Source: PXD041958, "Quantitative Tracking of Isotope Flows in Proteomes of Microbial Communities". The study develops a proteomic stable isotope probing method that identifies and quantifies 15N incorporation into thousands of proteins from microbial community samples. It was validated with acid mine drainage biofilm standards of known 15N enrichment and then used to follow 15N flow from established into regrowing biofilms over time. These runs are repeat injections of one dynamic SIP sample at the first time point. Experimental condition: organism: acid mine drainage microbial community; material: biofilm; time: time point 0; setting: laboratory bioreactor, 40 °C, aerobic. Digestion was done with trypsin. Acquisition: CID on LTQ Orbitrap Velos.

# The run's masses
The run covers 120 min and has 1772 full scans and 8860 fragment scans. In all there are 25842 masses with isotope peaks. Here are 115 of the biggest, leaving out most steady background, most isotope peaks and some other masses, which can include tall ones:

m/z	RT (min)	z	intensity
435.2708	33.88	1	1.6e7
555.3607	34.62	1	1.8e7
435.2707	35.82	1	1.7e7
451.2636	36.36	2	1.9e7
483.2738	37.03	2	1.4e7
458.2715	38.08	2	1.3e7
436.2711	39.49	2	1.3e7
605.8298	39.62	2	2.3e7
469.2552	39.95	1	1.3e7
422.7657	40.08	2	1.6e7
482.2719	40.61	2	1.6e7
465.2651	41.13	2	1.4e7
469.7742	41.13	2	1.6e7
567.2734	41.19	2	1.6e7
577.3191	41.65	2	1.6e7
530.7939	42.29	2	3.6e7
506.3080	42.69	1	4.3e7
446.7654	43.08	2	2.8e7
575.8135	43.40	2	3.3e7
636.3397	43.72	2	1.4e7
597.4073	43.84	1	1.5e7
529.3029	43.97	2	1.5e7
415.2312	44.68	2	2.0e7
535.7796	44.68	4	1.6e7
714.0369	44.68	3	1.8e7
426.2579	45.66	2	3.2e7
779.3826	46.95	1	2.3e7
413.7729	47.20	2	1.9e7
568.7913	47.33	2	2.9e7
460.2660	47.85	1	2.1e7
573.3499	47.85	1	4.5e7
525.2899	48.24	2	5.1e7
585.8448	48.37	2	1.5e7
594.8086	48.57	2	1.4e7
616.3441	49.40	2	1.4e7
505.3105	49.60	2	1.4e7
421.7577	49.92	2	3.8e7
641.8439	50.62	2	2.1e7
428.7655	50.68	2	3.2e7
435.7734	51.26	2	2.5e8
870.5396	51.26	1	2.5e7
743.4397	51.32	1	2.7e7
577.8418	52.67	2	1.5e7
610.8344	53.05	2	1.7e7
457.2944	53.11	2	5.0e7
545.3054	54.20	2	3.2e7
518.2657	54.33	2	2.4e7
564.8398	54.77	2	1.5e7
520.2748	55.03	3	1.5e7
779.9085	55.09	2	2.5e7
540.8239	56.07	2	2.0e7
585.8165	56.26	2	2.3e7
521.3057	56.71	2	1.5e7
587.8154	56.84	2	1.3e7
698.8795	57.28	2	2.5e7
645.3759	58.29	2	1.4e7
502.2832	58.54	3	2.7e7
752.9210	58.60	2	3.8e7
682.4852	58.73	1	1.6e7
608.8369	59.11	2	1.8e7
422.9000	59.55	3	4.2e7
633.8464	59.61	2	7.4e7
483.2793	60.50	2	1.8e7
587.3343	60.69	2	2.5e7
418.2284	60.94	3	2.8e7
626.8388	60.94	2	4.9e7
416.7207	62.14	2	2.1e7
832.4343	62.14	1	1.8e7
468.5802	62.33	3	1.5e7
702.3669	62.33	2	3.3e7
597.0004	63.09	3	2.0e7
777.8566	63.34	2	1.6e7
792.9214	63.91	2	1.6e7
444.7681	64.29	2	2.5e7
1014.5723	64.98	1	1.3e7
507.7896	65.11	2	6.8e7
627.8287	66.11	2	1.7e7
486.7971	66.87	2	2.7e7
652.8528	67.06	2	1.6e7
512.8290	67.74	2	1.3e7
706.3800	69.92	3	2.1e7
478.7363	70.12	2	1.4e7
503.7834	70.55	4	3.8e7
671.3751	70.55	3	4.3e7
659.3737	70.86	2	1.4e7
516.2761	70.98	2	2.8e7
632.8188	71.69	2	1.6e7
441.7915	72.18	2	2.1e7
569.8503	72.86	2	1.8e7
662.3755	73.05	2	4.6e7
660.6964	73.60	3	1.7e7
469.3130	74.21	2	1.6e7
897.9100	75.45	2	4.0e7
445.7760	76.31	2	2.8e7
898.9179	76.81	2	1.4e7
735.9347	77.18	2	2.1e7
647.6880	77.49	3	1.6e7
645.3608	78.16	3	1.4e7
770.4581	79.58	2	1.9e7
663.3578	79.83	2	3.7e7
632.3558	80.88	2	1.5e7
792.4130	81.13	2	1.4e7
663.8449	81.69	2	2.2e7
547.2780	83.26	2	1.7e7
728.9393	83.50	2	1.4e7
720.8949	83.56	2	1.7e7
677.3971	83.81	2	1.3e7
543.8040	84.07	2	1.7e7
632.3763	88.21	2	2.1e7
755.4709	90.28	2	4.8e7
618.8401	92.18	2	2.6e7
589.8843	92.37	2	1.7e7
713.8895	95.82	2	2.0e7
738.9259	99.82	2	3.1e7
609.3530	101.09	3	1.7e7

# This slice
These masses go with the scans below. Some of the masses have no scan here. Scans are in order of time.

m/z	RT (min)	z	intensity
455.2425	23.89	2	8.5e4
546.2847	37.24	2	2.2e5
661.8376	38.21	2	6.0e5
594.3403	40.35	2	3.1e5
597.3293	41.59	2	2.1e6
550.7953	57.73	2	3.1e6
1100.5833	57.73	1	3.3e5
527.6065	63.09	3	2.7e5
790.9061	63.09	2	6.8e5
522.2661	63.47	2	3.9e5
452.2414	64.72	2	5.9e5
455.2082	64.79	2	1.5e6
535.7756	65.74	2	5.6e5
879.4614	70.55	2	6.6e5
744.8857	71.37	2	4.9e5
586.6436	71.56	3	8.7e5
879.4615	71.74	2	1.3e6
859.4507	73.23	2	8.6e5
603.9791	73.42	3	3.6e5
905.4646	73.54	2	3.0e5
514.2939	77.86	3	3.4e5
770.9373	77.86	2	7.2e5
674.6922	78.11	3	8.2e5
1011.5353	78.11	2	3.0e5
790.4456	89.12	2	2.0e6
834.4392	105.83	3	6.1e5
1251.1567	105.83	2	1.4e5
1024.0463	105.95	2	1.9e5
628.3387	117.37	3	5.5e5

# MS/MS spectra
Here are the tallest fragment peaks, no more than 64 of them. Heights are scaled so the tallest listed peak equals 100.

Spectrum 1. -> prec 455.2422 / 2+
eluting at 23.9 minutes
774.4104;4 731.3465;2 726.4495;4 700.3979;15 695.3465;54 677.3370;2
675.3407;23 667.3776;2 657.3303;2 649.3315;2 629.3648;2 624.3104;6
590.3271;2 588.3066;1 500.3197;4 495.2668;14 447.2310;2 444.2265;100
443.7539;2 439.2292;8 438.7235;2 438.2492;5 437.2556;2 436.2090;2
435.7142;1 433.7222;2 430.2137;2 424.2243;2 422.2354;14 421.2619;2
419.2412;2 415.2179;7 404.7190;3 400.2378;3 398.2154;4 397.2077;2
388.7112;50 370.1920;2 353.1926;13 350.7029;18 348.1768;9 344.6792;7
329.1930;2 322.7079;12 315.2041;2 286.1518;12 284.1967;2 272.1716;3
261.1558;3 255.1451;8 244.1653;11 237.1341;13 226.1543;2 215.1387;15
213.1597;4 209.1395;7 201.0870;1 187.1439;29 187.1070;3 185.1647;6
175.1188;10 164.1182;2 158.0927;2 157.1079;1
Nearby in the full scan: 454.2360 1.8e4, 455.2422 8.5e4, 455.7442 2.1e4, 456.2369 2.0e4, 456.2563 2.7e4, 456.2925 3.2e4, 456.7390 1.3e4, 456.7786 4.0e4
Marked peaks: 187.1070 -> y(2)-NH3, 187.1439 -> a(2), 215.1387 -> b(2), 261.1558 -> y(3), 348.1768 -> y(7) 2+, 397.2077 -> b(4)-H2O, 398.2154 -> y(4), 404.7190 -> y(8) 2+, 415.2179 -> b(4), 495.2668 -> y(5), 624.3104 -> y(6), 649.3315 -> b(6), 677.3370 -> y(7)-H2O, 695.3465 -> y(7)
Candidates, best first: {"TLAEPHGGK": 0.99}

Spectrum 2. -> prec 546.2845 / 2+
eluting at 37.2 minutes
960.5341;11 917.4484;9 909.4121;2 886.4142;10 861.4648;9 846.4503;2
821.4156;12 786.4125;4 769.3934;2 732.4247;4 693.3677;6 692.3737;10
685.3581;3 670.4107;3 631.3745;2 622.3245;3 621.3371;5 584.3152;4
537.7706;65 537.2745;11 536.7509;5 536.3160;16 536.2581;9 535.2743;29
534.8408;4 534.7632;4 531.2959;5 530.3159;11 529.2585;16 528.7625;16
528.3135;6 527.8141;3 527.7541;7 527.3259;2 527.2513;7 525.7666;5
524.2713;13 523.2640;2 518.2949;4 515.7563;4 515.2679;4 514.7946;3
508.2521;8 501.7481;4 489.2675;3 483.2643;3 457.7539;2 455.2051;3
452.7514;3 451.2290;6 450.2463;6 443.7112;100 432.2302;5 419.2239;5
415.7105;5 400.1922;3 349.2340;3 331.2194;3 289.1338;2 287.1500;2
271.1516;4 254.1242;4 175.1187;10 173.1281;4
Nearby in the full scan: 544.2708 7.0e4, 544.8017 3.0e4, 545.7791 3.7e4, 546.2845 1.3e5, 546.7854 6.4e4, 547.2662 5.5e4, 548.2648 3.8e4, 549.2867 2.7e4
Marked peaks: 175.1187 -> y(1), 254.1242 -> b(2)-NH3, 271.1516 -> b(2), 289.1338 -> y(2)-NH3, 400.1922 -> b(3), 489.2675 -> y(8) 2+, 508.2521 -> y(4), 537.2745 -> parent-H2O 2+, 537.7706 -> parent-NH3 2+, 584.3152 -> b(5), 621.3371 -> y(5), 685.3581 -> b(6), 692.3737 -> y(6), 786.4125 -> b(7), 821.4156 -> y(7), 917.4484 -> b(8)
Candidates, best first: {"NRQ[Deamidated]AITTMR": 0.99}

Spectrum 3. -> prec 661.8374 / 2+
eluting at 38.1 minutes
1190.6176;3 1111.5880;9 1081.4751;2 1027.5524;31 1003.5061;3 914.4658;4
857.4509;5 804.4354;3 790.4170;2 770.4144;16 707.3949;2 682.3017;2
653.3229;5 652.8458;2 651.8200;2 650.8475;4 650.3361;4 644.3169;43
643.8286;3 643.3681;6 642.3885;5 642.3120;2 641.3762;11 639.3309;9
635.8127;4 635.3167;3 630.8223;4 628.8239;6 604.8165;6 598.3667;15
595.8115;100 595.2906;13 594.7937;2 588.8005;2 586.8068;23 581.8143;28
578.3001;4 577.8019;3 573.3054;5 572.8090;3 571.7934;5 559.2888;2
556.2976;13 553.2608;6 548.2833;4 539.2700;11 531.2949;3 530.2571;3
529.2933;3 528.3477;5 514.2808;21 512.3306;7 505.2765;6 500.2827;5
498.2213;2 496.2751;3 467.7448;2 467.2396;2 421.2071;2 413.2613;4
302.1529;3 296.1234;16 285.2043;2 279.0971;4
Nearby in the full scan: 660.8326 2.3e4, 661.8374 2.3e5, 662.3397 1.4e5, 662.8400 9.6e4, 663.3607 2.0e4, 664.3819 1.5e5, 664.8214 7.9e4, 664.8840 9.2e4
Marked peaks: 279.0971 -> y(2)-NH3, 285.2043 -> b(2), 296.1234 -> y(2), 413.2613 -> b(3), 421.2071 -> int. SGLY, 505.2765 -> b(9)-H2O 2+, 512.3306 -> b(4), 514.2808 -> b(9) 2+, 553.2608 -> y(5), 586.8068 -> b(10)-H2O 2+, 595.8115 -> b(10) 2+, 641.3762 -> b(5), 653.3229 -> parent-NH3 2+, 682.3017 -> y(6), 770.4144 -> b(6), 857.4509 -> b(7), 914.4658 -> b(8), 1027.5524 -> b(9), 1190.6176 -> b(10)
Candidates, best first: {"RKQVEESGLYN": 0.99}

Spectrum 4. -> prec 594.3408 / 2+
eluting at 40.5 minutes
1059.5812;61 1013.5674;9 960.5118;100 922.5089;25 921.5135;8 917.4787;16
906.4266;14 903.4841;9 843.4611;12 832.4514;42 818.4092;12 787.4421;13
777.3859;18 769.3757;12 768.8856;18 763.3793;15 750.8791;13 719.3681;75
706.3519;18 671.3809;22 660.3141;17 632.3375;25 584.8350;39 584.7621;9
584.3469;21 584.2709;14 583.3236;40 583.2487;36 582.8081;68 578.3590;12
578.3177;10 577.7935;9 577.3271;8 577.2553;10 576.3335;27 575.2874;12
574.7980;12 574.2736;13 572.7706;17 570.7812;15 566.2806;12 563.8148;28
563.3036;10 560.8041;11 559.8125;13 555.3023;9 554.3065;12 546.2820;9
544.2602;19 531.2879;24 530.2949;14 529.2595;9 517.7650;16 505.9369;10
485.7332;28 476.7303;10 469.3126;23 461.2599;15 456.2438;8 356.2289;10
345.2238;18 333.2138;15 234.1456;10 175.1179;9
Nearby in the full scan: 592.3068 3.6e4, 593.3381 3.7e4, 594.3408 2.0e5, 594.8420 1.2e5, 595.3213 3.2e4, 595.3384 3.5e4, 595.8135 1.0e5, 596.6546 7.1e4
Marked peaks: 175.1179 -> y(1), 345.2238 -> y(3), 356.2289 -> b(4), 469.3126 -> b(5), 530.2949 -> y(11) 2+, 531.2879 -> y(5), 632.3375 -> y(6), 719.3681 -> y(7), 832.4514 -> y(8), 843.4611 -> b(9), 903.4841 -> y(9), 960.5118 -> y(10), 1013.5674 -> b(11), 1059.5812 -> y(11)
Candidates, best first: {"KVGALSTGQ[Deamidated]VAR": 0.98}

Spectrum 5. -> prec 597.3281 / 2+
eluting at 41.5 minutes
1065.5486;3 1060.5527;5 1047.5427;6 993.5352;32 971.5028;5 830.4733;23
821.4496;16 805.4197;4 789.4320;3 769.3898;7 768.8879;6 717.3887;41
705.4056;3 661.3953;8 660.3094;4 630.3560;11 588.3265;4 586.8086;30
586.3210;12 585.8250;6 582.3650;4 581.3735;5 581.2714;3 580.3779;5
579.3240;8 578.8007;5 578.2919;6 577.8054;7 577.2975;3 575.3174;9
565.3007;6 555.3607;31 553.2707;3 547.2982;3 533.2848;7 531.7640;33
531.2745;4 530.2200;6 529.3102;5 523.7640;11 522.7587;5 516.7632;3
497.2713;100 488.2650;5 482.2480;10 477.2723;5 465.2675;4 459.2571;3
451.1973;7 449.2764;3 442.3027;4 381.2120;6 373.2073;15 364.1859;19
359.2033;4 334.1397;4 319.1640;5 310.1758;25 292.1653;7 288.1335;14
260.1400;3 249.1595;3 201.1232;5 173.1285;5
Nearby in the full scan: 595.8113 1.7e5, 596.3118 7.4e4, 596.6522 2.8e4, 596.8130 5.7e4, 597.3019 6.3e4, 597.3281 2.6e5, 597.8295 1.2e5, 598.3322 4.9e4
Marked peaks: 173.1285 -> a(2), 201.1232 -> b(2), 364.1859 -> b(3), 373.2073 -> y(3), 449.2764 -> a(4), 459.2571 -> b(4)-H2O, 477.2723 -> b(4), 488.2650 -> y(8)-H2O 2+, 497.2713 -> y(8) 2+, 529.3102 -> y(4), 588.3265 -> parent-H2O 2+, 630.3560 -> y(5), 717.3887 -> y(6), 821.4496 -> b(7), 830.4733 -> y(7), 993.5352 -> y(8), 1047.5427 -> b(9)
Candidates, best first: {"TVYLSTRPEK": 0.99}

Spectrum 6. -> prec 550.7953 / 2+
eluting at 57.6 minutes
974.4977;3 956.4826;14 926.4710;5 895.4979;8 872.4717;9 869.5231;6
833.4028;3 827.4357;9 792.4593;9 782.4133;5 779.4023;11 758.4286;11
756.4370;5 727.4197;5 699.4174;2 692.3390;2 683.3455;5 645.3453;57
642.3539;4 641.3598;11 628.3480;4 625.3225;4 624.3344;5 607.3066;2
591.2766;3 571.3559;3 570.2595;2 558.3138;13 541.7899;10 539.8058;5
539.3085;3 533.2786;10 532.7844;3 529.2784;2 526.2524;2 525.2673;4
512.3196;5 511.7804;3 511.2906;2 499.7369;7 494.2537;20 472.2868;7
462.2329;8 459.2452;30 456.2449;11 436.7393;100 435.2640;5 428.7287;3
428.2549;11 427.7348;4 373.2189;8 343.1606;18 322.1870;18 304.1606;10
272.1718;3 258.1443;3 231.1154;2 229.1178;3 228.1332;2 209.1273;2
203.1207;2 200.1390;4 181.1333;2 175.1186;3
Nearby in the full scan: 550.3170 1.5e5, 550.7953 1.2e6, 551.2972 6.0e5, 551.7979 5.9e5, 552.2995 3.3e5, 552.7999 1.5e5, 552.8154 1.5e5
Marked peaks: 175.1186 -> y(1), 200.1390 -> int. NL-CO, 228.1332 -> int. NL, 229.1178 -> b(2), 322.1870 -> y(2), 343.1606 -> b(3), 427.7348 -> y(7)-H2O 2+, 436.7393 -> y(7) 2+, 456.2449 -> b(4), 459.2452 -> y(3), 494.2537 -> y(8) 2+, 525.2673 -> b(5)-H2O, 526.2524 -> b(5)-NH3, 541.7899 -> parent-H2O 2+, 558.3138 -> y(4), 624.3344 -> b(6)-H2O, 625.3225 -> b(6)-NH3, 645.3453 -> y(5), 758.4286 -> y(6), 779.4023 -> b(7), 872.4717 -> y(7), 926.4710 -> b(8)
Candidates, best first: {"IDNLSVHFR": 0.99}

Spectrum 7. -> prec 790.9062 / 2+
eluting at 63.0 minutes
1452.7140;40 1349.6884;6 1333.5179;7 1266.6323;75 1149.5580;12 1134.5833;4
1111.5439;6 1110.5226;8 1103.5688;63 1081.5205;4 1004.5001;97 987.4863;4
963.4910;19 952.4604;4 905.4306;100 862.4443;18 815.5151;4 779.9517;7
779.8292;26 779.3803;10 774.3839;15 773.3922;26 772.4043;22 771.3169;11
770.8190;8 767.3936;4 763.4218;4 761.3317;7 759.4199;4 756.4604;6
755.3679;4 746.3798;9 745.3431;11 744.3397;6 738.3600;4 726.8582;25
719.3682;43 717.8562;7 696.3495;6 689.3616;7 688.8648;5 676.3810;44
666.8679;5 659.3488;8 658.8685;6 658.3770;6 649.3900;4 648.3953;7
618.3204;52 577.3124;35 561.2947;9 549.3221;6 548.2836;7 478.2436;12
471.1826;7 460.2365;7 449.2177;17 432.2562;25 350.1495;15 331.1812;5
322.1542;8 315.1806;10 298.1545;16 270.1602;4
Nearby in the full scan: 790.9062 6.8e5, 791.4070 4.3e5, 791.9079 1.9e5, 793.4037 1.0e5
Marked peaks: 298.1545 -> b(2)-NH3, 315.1806 -> b(2), 322.1542 -> int. WY-CO, 350.1495 -> int. WY, 432.2562 -> y(4), 449.2177 -> int. WYV, 460.2365 -> b(3)-H2O, 478.2436 -> b(3), 548.2836 -> int. WYVV, 549.3221 -> a(4), 561.2947 -> y(5), 577.3124 -> b(4), 618.3204 -> y(6), 658.3770 -> b(5)-H2O, 659.3488 -> b(5)-NH3, 676.3810 -> b(5), 717.8562 -> y(13)-H2O 2+, 719.3682 -> y(7), 726.8582 -> y(13) 2+, 773.3922 -> b(6)-H2O, 774.3839 -> b(6)-NH3, 862.4443 -> b(7), 905.4306 -> y(9), 963.4910 -> b(8), 1004.5001 -> y(10), 1103.5688 -> y(11), 1149.5580 -> b(10), 1266.6323 -> y(12), 1452.7140 -> y(13)
Candidates, best first: {"KWYVVDATGQ[Deamidated]TVGR": 0.99}

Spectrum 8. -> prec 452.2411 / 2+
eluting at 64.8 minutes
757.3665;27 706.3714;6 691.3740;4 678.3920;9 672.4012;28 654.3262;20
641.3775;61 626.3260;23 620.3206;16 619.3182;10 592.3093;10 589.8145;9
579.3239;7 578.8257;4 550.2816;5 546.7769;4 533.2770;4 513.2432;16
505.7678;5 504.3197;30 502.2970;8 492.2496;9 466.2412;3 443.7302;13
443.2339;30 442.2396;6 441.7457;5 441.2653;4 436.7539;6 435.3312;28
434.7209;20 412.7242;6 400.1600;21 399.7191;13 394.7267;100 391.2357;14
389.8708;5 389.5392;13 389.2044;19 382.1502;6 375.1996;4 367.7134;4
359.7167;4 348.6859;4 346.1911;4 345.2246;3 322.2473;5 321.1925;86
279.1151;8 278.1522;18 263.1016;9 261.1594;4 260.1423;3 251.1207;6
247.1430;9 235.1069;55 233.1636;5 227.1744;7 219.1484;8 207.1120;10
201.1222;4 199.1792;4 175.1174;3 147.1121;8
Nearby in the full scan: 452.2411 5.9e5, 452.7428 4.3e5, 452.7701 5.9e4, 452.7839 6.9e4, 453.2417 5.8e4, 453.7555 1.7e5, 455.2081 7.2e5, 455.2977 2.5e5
Marked peaks: 147.1121 -> y(1), 199.1792 -> int. LI-CO, 227.1744 -> int. LI, 235.1069 -> a(2), 260.1423 -> y(2)-H2O, 263.1016 -> b(2), 278.1522 -> y(2), 321.1925 -> y(5) 2+, 382.1502 -> b(3)-H2O, 391.2357 -> y(3), 394.7267 -> y(6) 2+, 400.1600 -> b(3), 443.2339 -> parent-H2O 2+, 443.7302 -> parent-NH3 2+, 504.3197 -> y(4), 513.2432 -> b(4), 626.3260 -> b(5), 641.3775 -> y(5), 757.3665 -> b(6)
Candidates, best first: {"DFHLIMK": 0.95}

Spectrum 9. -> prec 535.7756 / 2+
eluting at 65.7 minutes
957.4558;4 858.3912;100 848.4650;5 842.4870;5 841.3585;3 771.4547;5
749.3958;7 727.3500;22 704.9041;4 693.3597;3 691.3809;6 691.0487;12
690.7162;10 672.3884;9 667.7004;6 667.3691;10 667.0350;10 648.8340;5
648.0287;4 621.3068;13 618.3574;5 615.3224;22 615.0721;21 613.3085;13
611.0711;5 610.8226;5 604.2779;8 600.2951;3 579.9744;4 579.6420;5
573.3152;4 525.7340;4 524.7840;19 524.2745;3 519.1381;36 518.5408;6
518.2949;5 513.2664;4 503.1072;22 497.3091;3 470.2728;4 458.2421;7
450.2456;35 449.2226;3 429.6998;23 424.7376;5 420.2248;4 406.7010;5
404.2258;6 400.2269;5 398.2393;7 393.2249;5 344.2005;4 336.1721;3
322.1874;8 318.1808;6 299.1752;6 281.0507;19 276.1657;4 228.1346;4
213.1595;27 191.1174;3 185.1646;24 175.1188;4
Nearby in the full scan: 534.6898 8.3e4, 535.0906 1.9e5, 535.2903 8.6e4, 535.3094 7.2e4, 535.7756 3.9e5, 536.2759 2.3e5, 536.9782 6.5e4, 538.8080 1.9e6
Marked peaks: 175.1188 -> y(1), 185.1646 -> a(2), 213.1595 -> b(2), 322.1874 -> y(2), 344.2005 -> b(3), 393.2249 -> y(3), 429.6998 -> y(7) 2+, 450.2456 -> y(4), 458.2421 -> b(4), 604.2779 -> b(5)-NH3, 613.3085 -> y(5), 621.3068 -> b(5), 727.3500 -> y(6), 841.3585 -> y(7)-NH3, 858.3912 -> y(7), 957.4558 -> y(8)
Candidates, best first: {"IVMNYGAFR": 0.99}

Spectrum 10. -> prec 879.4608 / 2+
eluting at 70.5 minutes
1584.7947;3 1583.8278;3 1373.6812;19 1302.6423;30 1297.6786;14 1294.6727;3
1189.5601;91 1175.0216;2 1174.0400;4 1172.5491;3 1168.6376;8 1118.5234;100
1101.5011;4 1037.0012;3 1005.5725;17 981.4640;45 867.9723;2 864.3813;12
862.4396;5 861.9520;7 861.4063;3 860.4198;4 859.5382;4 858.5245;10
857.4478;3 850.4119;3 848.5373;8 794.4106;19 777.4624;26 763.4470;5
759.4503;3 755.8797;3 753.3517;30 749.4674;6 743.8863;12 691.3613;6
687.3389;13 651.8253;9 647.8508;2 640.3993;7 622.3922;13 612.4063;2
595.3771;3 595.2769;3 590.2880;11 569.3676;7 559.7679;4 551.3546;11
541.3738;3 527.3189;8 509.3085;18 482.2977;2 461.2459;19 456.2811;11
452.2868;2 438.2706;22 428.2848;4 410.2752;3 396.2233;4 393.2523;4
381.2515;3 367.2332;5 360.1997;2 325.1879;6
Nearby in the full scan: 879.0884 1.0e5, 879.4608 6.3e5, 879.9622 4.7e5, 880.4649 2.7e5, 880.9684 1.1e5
Marked peaks: 360.1997 -> y(3), 367.2332 -> b(4)-H2O, 428.2848 -> a(5), 438.2706 -> b(5)-H2O, 456.2811 -> b(5), 461.2459 -> y(4), 541.3738 -> a(6), 551.3546 -> b(6)-H2O, 559.7679 -> y(9) 2+, 569.3676 -> b(6), 590.2880 -> y(5), 612.4063 -> a(7), 622.3922 -> b(7)-H2O, 640.3993 -> b(7), 651.8253 -> y(11) 2+, 687.3389 -> y(12) 2+, 743.8863 -> y(13) 2+, 749.4674 -> a(8), 753.3517 -> y(6), 759.4503 -> b(8)-H2O, 777.4624 -> b(8), 794.4106 -> y(14) 2+, 858.5245 -> b(9)-H2O, 864.3813 -> y(7)-H2O, 981.4640 -> y(8), 1005.5725 -> b(10), 1101.5011 -> y(9)-NH3, 1118.5234 -> y(9), 1168.6376 -> b(11), 1189.5601 -> y(10), 1297.6786 -> b(12), 1302.6423 -> y(11), 1373.6812 -> y(12)
Candidates, best first: {"GITIAIAHVEYQ[Deamidated]TANR": 0.99}

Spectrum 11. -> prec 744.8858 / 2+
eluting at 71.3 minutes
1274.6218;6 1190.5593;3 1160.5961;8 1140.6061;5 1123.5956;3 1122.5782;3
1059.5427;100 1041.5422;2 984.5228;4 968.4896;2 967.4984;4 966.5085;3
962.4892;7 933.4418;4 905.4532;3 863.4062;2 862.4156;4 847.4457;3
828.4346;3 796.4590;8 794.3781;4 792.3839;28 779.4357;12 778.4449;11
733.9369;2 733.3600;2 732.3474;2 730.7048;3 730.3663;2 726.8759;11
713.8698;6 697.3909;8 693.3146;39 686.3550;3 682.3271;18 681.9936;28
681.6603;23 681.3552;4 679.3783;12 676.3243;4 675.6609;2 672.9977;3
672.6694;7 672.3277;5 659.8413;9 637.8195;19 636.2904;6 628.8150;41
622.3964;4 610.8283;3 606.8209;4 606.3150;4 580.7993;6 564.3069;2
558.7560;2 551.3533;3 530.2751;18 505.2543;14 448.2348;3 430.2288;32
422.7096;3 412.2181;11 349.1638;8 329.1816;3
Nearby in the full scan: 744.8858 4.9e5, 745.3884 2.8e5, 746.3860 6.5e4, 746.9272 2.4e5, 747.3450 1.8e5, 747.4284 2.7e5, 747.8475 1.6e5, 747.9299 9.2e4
Marked peaks: 329.1816 -> b(3), 349.1638 -> y(3), 412.2181 -> b(4)-H2O, 430.2288 -> b(4), 448.2348 -> y(4), 505.2543 -> y(5), 530.2751 -> y(11) 2+, 580.7993 -> y(12) 2+, 628.8150 -> y(13)-H2O 2+, 636.2904 -> y(6), 637.8195 -> y(13) 2+, 679.3783 -> b(7)-H2O, 693.3146 -> y(7), 697.3909 -> b(7), 778.4449 -> b(8)-H2O, 779.4357 -> b(8)-NH3, 792.3839 -> y(8), 796.4590 -> b(8), 962.4892 -> y(10), 966.5085 -> b(10)-H2O, 967.4984 -> b(10)-NH3, 984.5228 -> b(10), 1041.5422 -> b(11), 1059.5427 -> y(11), 1140.6061 -> b(12), 1160.5961 -> y(12), 1274.6218 -> y(13)
Candidates, best first: {"TLNTPGIVGMGVACR": 0.99}

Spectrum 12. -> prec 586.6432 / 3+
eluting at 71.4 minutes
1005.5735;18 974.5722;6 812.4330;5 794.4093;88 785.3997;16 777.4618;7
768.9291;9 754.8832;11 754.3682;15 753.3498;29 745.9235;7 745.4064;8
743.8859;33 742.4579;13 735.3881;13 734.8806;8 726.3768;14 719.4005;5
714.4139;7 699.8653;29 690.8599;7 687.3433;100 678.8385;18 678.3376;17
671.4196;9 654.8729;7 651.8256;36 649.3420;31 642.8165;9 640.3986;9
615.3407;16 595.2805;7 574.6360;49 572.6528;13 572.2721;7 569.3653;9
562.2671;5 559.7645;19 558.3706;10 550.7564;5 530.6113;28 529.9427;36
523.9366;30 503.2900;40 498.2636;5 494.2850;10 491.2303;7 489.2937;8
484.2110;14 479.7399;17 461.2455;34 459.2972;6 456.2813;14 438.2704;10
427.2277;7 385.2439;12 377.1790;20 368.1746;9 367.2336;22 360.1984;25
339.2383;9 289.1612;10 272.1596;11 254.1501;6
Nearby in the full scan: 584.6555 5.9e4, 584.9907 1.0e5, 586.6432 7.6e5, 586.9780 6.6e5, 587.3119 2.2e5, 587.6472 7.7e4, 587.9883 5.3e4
Same neutral mass as scan 10, in a different charge state. Recurring here: scan 10's y(3), y(4), y(6), y(9) 2+, y(11) 2+, y(12) 2+, y(13) 2+ and y(14) 2+.
Marked peaks: 254.1501 -> b(3)-H2O, 272.1596 -> b(3), 289.1612 -> y(2), 360.1984 -> y(3), 367.2336 -> b(4)-H2O, 368.1746 -> y(6)-H2O 2+, 377.1790 -> y(6) 2+, 385.2439 -> b(4), 438.2704 -> b(5)-H2O, 456.2813 -> b(5), 461.2455 -> y(4), 491.2303 -> y(8) 2+, 494.2850 -> b(10)-H2O 2+, 503.2900 -> b(10) 2+, 529.9427 -> y(14) 3+, 550.7564 -> y(9)-H2O 2+, 559.7645 -> y(9) 2+, 569.3653 -> b(6), 572.2721 -> y(5)-H2O, 595.2805 -> y(10) 2+, 640.3986 -> b(7), 642.8165 -> y(11)-H2O 2+, 649.3420 -> b(12) 2+, 651.8256 -> y(11) 2+, 678.3376 -> y(12)-H2O 2+, 678.8385 -> y(12)-H2O 2+ M+1, 687.3433 -> y(12) 2+, 690.8599 -> b(13)-H2O 2+, 699.8653 -> b(13) 2+, 726.3768 -> b(14)-H2O 2+, 734.8806 -> y(13)-H2O 2+, 735.3881 -> b(14) 2+, 743.8859 -> y(13) 2+, 753.3498 -> y(6), 777.4618 -> b(8), 785.3997 -> y(14)-H2O 2+, 794.4093 -> y(14) 2+, 1005.5735 -> b(10)
Candidates, best first: {"GITIAIAHVEYQ[Deamidated]TANR": 0.95}

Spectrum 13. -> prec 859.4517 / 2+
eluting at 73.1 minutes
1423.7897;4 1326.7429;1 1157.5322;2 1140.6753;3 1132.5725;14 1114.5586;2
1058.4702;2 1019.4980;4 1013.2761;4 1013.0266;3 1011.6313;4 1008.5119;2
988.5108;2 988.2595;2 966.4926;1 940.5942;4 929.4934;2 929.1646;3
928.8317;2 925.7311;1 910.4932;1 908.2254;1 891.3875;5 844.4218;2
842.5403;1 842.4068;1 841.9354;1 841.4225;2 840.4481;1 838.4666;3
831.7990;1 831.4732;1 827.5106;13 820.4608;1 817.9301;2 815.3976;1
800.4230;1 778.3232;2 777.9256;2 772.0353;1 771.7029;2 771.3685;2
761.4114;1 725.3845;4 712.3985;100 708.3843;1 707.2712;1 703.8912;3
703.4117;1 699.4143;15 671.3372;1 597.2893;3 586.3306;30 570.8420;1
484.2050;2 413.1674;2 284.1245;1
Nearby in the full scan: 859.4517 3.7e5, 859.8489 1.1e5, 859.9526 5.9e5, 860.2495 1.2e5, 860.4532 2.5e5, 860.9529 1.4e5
Marked peaks: 708.3843 -> b(7), 910.4932 -> b(9), 1008.5119 -> y(9)
Candidates, best first: {"LAACLHVTTETANLMK as its M+2 isotope": 0.35}

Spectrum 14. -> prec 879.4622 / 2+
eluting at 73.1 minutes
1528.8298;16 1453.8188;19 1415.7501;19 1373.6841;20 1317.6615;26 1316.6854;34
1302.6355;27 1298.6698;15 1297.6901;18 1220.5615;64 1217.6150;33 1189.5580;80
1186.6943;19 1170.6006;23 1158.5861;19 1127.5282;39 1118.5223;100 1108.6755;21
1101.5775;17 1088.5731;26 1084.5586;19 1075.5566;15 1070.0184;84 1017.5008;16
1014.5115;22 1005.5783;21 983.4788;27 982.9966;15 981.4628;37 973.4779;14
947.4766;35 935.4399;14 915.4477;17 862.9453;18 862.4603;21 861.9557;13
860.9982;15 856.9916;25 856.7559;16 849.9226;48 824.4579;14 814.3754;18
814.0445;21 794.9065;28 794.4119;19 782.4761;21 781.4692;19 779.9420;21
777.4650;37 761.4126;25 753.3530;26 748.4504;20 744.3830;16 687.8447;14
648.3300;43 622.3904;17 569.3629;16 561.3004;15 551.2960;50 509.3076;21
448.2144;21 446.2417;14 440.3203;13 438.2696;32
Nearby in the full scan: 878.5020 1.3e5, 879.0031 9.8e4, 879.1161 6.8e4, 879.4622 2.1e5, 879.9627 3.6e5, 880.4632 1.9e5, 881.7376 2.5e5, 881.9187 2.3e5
Same neutral mass as scan 12, at another charge, but 2 min later. Recurring here: scan 12's b(6), b(8), b(10), y(6) and y(14) 2+.
Marked peaks: 438.2696 -> b(5)-H2O, 569.3629 -> b(6), 622.3904 -> b(7)-H2O, 753.3530 -> y(6), 777.4650 -> b(8), 794.4119 -> y(14) 2+, 794.9065 -> y(14) 2+ M+1, 981.4628 -> y(8), 1005.5783 -> b(10), 1118.5223 -> y(9), 1189.5580 -> y(10), 1297.6901 -> b(12), 1302.6355 -> y(11), 1373.6841 -> y(12)
Candidates, best first: {"GITIAIAHVEYQ[Deamidated]TANR": 0.90, "GITIAIAHVEYQTAN[Deamidated]R": 0.05}
The doubt is over which residue is modified.

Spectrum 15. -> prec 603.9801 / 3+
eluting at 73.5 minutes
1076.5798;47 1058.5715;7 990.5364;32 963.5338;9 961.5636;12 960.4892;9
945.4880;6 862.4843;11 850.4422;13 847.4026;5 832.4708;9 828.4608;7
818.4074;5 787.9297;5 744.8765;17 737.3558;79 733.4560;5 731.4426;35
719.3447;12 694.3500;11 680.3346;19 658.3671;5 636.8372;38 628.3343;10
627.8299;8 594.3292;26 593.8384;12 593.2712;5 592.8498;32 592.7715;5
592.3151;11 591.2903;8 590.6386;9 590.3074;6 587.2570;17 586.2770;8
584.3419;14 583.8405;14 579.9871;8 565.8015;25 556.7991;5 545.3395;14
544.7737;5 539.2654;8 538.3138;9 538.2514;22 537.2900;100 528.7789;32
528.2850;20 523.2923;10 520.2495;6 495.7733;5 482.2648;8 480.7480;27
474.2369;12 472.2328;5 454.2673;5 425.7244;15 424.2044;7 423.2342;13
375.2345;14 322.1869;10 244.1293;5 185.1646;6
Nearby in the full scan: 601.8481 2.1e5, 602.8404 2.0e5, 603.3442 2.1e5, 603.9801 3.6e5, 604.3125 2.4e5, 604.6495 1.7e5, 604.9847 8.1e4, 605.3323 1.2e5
Marked peaks: 322.1869 -> y(2), 423.2342 -> y(3), 424.2044 -> b(8) 2+, 425.7244 -> y(8) 2+, 472.2328 -> b(4)-H2O, 480.7480 -> b(9) 2+, 482.2648 -> y(9) 2+, 520.2495 -> y(4)-H2O, 528.2850 -> b(10)-H2O 2+, 528.7789 -> b(10)-NH3 2+, 537.2900 -> b(10) 2+, 556.7991 -> b(11)-H2O 2+, 565.8015 -> b(11) 2+, 591.2903 -> y(5)-H2O, 592.3151 -> b(12)-H2O 2+, 627.8299 -> b(13)-H2O 2+, 628.3343 -> b(13)-H2O 2+ M+1, 636.8372 -> b(13) 2+, 680.3346 -> y(6), 694.3500 -> b(14) 2+, 719.3447 -> y(7)-H2O, 737.3558 -> y(7), 744.8765 -> b(15) 2+, 818.4074 -> b(16) 2+, 847.4026 -> b(8), 850.4422 -> y(8), 960.4892 -> b(9)
Candidates, best first: {"FRDAGNSVILGAADTFR": 0.99}

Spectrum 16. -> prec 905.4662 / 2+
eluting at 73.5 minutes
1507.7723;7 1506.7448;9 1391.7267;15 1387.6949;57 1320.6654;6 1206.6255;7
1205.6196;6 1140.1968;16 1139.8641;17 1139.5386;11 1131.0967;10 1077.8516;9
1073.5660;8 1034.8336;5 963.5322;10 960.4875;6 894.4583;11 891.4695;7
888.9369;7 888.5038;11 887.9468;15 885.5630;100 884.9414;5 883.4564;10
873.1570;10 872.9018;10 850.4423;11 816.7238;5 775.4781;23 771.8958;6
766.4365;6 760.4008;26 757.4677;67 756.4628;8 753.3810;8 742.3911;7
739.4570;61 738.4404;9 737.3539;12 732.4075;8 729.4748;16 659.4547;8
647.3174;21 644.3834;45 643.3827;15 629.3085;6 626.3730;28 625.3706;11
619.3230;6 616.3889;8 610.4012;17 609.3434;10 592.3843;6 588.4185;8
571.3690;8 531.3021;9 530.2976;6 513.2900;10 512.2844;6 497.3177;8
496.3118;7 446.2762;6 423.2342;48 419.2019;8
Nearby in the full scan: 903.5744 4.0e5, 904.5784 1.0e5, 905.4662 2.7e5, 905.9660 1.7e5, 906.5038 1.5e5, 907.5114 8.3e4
Same neutral mass as scan 15, in a different charge state and at about the same time. The peaks in common include scan 15's b(9), y(3), y(7) and y(8).
Marked peaks: 419.2019 -> b(3), 423.2342 -> y(3), 737.3539 -> y(7), 850.4423 -> y(8), 960.4875 -> b(9), 963.5322 -> y(9), 1073.5660 -> b(10), 1320.6654 -> y(13), 1387.6949 -> b(14), 1391.7267 -> y(14), 1506.7448 -> y(15)
Candidates, best first: {"FRDAGNSVILGAADTFR": 0.90}

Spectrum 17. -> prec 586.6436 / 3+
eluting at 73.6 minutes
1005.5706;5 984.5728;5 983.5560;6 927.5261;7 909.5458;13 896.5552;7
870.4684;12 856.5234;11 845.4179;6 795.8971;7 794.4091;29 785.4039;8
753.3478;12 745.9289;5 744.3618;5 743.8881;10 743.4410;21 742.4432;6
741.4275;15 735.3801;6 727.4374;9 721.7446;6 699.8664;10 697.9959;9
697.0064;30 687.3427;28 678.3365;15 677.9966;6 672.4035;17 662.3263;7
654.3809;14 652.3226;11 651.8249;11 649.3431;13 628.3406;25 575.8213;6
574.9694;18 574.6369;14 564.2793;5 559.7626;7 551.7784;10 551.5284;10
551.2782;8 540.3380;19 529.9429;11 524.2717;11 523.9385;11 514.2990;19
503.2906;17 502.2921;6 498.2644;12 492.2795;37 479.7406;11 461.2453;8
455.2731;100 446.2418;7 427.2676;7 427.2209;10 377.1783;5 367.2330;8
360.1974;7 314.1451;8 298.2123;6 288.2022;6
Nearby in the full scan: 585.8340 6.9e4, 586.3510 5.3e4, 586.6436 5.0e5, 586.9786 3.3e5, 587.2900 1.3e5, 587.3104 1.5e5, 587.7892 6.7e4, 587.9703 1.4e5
Same neutral mass as scan 14, at another charge. Recurring here: scan 14's b(10), y(6) and y(14) 2+.
Marked peaks: 298.2123 -> int. IAI, 360.1974 -> y(3), 367.2330 -> b(4)-H2O, 377.1783 -> y(6) 2+, 461.2453 -> y(4), 503.2906 -> b(10) 2+, 529.9429 -> y(14) 3+, 559.7626 -> y(9) 2+, 575.8213 -> b(11)-H2O 2+, 649.3431 -> b(12) 2+, 651.8249 -> y(11) 2+, 652.3226 -> y(11) 2+ M+1, 678.3365 -> y(12)-H2O 2+, 687.3427 -> y(12) 2+, 699.8664 -> b(13) 2+, 735.3801 -> b(14) 2+, 743.8881 -> y(13) 2+, 753.3478 -> y(6), 785.4039 -> y(14)-H2O 2+, 794.4091 -> y(14) 2+, 1005.5706 -> b(10)
Candidates, best first: {"GITIAIAHVEYQ[Deamidated]TANR": 0.95}

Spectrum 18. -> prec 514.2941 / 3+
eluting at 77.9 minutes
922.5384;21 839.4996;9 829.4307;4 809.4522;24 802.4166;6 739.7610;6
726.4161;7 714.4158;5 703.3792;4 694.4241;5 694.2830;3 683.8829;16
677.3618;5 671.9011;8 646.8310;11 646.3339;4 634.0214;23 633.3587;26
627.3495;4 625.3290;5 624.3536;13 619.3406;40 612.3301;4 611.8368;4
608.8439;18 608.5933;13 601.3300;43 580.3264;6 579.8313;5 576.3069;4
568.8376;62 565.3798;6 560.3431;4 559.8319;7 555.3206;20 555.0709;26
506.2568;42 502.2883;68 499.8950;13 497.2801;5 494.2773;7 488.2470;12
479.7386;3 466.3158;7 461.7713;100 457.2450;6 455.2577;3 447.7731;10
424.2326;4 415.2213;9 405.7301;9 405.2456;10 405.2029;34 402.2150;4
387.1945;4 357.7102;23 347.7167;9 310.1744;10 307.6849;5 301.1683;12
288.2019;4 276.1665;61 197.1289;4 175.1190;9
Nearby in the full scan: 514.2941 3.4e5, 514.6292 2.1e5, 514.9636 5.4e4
Marked peaks: 175.1190 -> y(1), 197.1289 -> int. PV, 276.1665 -> y(2), 301.1683 -> y(5)-H2O 2+, 310.1744 -> y(5) 2+, 347.7167 -> b(6) 2+, 357.7102 -> y(6)-H2O 2+, 387.1945 -> y(3)-H2O, 415.2213 -> y(7)-H2O 2+, 424.2326 -> y(7) 2+, 461.7713 -> b(8) 2+, 466.3158 -> b(4), 488.2470 -> y(4)-H2O, 506.2568 -> y(4), 559.8319 -> b(10)-H2O 2+, 565.3798 -> b(5), 568.8376 -> b(10) 2+, 601.3300 -> y(5)-H2O, 619.3406 -> y(5), 624.3536 -> b(11)-H2O 2+, 633.3587 -> b(11) 2+, 683.8829 -> b(12) 2+, 694.4241 -> b(6), 714.4158 -> y(6)-H2O, 809.4522 -> b(7), 922.5384 -> b(8)
Candidates, best first: {"RPVIVEDLLTETR": 0.99}

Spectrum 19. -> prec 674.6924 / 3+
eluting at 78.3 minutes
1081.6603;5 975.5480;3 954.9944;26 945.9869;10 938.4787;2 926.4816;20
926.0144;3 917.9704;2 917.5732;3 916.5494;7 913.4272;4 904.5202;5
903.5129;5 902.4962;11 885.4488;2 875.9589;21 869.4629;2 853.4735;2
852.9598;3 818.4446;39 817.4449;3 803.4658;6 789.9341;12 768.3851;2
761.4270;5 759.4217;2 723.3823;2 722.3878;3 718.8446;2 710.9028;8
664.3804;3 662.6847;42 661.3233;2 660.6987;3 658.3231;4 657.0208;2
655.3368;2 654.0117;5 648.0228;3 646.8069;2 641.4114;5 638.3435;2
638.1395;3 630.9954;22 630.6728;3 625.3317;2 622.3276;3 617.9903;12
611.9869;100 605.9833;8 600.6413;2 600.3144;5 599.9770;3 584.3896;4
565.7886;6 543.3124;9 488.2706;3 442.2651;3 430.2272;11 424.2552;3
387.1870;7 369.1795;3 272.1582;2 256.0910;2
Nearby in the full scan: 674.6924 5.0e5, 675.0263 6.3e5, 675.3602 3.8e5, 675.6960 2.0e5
Marked peaks: 272.1582 -> b(3), 369.1795 -> b(4)-H2O, 387.1870 -> b(4), 584.3896 -> y(5), 617.9903 -> y(18) 3+, 641.4114 -> y(6), 710.9028 -> y(13) 2+, 761.4270 -> y(14) 2+, 789.9341 -> y(15) 2+, 818.4446 -> y(16) 2+, 875.9589 -> y(17) 2+, 917.9704 -> y(18)-NH3 2+, 926.4816 -> y(18) 2+, 938.4787 -> b(19) 2+, 945.9869 -> y(19)-H2O 2+, 954.9944 -> y(19) 2+
Candidates, best first: {"IGTDGGTGYVLEFAGPAIRK": 0.99}

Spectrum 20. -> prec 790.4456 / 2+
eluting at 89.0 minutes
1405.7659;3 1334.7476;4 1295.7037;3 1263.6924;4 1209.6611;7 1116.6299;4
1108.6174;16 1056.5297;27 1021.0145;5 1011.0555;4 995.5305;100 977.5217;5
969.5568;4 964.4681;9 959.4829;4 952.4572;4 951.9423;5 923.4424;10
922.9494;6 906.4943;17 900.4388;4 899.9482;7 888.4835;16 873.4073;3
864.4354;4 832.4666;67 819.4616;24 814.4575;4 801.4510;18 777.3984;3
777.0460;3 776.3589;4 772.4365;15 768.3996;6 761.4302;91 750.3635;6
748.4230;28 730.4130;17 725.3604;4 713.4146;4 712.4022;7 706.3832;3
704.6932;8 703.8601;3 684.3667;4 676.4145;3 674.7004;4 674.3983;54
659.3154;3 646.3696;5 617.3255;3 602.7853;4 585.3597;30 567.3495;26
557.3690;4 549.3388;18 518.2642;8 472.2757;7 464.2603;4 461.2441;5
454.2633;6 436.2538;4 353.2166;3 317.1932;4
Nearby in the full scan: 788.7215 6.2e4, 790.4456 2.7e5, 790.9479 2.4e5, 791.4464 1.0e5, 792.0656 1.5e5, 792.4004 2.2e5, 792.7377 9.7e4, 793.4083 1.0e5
Marked peaks: 317.1932 -> y(3), 353.2166 -> b(4)-H2O, 454.2633 -> b(5)-H2O, 464.2603 -> y(4), 472.2757 -> b(5), 557.3690 -> a(6), 567.3495 -> b(6)-H2O, 585.3597 -> b(6), 674.3983 -> y(6), 730.4130 -> b(7)-H2O, 748.4230 -> b(7), 761.4302 -> y(7), 801.4510 -> b(8)-H2O, 814.4575 -> y(8)-H2O, 819.4616 -> b(8), 832.4666 -> y(8), 888.4835 -> b(9)-H2O, 906.4943 -> b(9), 977.5217 -> y(9)-H2O, 995.5305 -> y(9), 1108.6174 -> y(10), 1116.6299 -> b(11), 1209.6611 -> y(11), 1263.6924 -> b(12), 1405.7659 -> b(14)
Candidates, best first: {"LGVTTLYASPLFAAR": 0.99}

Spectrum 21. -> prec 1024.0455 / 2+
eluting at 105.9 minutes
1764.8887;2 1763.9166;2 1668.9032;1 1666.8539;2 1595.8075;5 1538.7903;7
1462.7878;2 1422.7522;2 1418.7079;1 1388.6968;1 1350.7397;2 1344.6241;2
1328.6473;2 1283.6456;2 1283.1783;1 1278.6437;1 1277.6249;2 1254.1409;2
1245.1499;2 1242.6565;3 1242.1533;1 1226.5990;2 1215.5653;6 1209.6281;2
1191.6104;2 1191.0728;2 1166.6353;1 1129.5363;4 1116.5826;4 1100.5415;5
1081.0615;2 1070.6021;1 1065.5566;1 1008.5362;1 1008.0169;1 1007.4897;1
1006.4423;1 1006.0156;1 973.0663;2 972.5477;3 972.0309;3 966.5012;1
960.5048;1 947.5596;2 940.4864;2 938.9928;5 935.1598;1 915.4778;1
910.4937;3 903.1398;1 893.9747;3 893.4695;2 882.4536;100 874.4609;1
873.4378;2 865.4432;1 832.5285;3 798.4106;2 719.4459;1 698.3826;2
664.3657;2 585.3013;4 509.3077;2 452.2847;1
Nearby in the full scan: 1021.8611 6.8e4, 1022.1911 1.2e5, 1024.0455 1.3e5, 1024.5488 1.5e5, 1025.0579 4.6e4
Marked peaks: 452.2847 -> b(5), 509.3077 -> b(6), 585.3013 -> y(5), 698.3826 -> y(6), 719.4459 -> b(8), 798.4106 -> y(14) 2+, 832.5285 -> b(9), 873.4378 -> y(16)-H2O 2+, 882.4536 -> y(16) 2+, 938.9928 -> y(17) 2+, 947.5596 -> b(10), 1100.5415 -> y(9), 1215.5653 -> y(10), 1328.6473 -> y(11), 1462.7878 -> b(14), 1538.7903 -> y(13), 1595.8075 -> y(14), 1763.9166 -> y(16)
Candidates, best first: {"LGIPAGPLLN[Deamidated]SEWIGFYAK": 0.99}

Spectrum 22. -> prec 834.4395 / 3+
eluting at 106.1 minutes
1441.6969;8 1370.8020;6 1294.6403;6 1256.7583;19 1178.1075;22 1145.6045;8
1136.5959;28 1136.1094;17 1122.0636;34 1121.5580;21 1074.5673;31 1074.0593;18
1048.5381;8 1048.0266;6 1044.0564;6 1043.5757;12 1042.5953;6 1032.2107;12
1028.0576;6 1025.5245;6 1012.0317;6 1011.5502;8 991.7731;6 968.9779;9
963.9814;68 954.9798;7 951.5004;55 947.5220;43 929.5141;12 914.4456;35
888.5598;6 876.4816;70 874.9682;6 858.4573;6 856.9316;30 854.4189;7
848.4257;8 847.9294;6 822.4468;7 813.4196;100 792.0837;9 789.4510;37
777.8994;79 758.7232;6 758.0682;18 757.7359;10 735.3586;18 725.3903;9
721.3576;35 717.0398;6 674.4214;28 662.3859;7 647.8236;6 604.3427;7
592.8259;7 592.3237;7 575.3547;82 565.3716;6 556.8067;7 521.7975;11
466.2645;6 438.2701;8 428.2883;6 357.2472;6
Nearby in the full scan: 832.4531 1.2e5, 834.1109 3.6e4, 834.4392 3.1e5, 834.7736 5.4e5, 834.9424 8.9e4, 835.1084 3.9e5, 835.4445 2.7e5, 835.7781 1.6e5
Marked peaks: 521.7975 -> y(10)-H2O 2+, 565.3716 -> b(6), 575.3547 -> y(5), 604.3427 -> y(11) 2+, 647.8236 -> b(13) 2+, 674.4214 -> y(6), 721.3576 -> b(14) 2+, 777.8994 -> b(15) 2+, 789.4510 -> y(7), 813.4196 -> b(16) 2+, 847.9294 -> b(17)-H2O 2+, 848.4257 -> b(17)-H2O 2+ M+1, 856.9316 -> b(17) 2+, 858.4573 -> y(8)-H2O, 876.4816 -> y(8), 914.4456 -> b(18) 2+, 929.5141 -> y(9)-H2O, 947.5220 -> y(9), 954.9798 -> b(19)-H2O 2+, 963.9814 -> b(19) 2+, 968.9779 -> y(18) 2+, 1025.5245 -> y(19) 2+, 1042.5953 -> y(10)-H2O, 1043.5757 -> y(10)-NH3, 1048.0266 -> b(21) 2+, 1121.5580 -> b(22) 2+, 1122.0636 -> b(22) 2+ M+1, 1178.1075 -> b(23) 2+, 1294.6403 -> b(13), 1441.6969 -> b(14)
Candidates, best first: {"GAPLLLGEGDHSFFLASDVPAFLK": 0.99}

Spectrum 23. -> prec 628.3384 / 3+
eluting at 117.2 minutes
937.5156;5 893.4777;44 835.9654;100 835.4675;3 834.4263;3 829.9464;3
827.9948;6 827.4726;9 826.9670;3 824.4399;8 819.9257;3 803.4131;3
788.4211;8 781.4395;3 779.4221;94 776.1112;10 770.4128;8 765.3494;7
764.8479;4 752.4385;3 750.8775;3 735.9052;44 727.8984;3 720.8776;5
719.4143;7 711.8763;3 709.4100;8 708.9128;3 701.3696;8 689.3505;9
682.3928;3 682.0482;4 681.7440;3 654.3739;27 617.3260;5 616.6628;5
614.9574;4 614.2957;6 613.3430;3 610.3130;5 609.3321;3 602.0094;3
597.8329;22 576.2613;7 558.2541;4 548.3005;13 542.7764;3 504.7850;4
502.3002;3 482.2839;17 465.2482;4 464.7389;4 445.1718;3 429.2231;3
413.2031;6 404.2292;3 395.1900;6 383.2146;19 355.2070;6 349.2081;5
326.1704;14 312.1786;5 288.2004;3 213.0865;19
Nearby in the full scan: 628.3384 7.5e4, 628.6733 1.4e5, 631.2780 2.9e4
Marked peaks: 213.0865 -> b(2), 312.1786 -> y(2), 326.1704 -> b(3), 355.2070 -> y(6) 2+, 383.2146 -> y(3), 395.1900 -> b(4)-H2O, 413.2031 -> b(4), 482.2839 -> y(4), 504.7850 -> y(9) 2+, 548.3005 -> y(10) 2+, 558.2541 -> b(5)-H2O, 576.2613 -> b(5), 597.8329 -> y(11) 2+, 654.3739 -> y(12) 2+, 689.3505 -> b(6), 709.4100 -> y(6), 735.9052 -> y(13) 2+, 770.4128 -> b(7)-H2O, 779.4221 -> y(14) 2+, 788.4211 -> b(7), 824.4399 -> y(7), 826.9670 -> y(15)-H2O 2+, 835.9654 -> y(15) 2+, 893.4777 -> y(16) 2+, 937.5156 -> y(8)
Candidates, best first: {"PDISYIVSALDNLVAHR": 0.99}

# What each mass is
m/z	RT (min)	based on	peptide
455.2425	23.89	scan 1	TLAEPHGGK
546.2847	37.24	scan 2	NRQ[Deamidated]AITTMR
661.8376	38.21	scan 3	RKQVEESGLYN
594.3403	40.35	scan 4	KVGALSTGQ[Deamidated]VAR
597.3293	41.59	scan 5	TVYLSTRPEK
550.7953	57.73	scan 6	IDNLSVHFR
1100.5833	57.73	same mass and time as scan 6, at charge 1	IDNLSVHFR
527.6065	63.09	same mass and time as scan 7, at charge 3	KWYVVDATGQ[Deamidated]TVGR
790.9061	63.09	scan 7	KWYVVDATGQ[Deamidated]TVGR
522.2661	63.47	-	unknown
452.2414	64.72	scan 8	DFHLIMK
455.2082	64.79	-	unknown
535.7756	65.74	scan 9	IVMNYGAFR
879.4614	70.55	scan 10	GITIAIAHVEYQ[Deamidated]TANR
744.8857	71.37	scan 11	TLNTPGIVGMGVACR
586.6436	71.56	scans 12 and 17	GITIAIAHVEYQ[Deamidated]TANR
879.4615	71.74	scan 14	GITIAIAHVEYQ[Deamidated]TANR (site uncertain)
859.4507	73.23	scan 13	LAACLHVTTETANLMK as its M+2 isotope (only a guess)
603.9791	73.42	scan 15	FRDAGNSVILGAADTFR
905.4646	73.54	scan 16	FRDAGNSVILGAADTFR
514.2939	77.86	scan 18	RPVIVEDLLTETR
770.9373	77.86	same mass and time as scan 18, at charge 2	RPVIVEDLLTETR
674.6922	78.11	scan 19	IGTDGGTGYVLEFAGPAIRK
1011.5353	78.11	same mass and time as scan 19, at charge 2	IGTDGGTGYVLEFAGPAIRK
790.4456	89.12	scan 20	LGVTTLYASPLFAAR
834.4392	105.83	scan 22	GAPLLLGEGDHSFFLASDVPAFLK
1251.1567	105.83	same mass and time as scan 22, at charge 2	GAPLLLGEGDHSFFLASDVPAFLK
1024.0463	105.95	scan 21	LGIPAGPLLN[Deamidated]SEWIGFYAK
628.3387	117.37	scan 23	PDISYIVSALDNLVAHR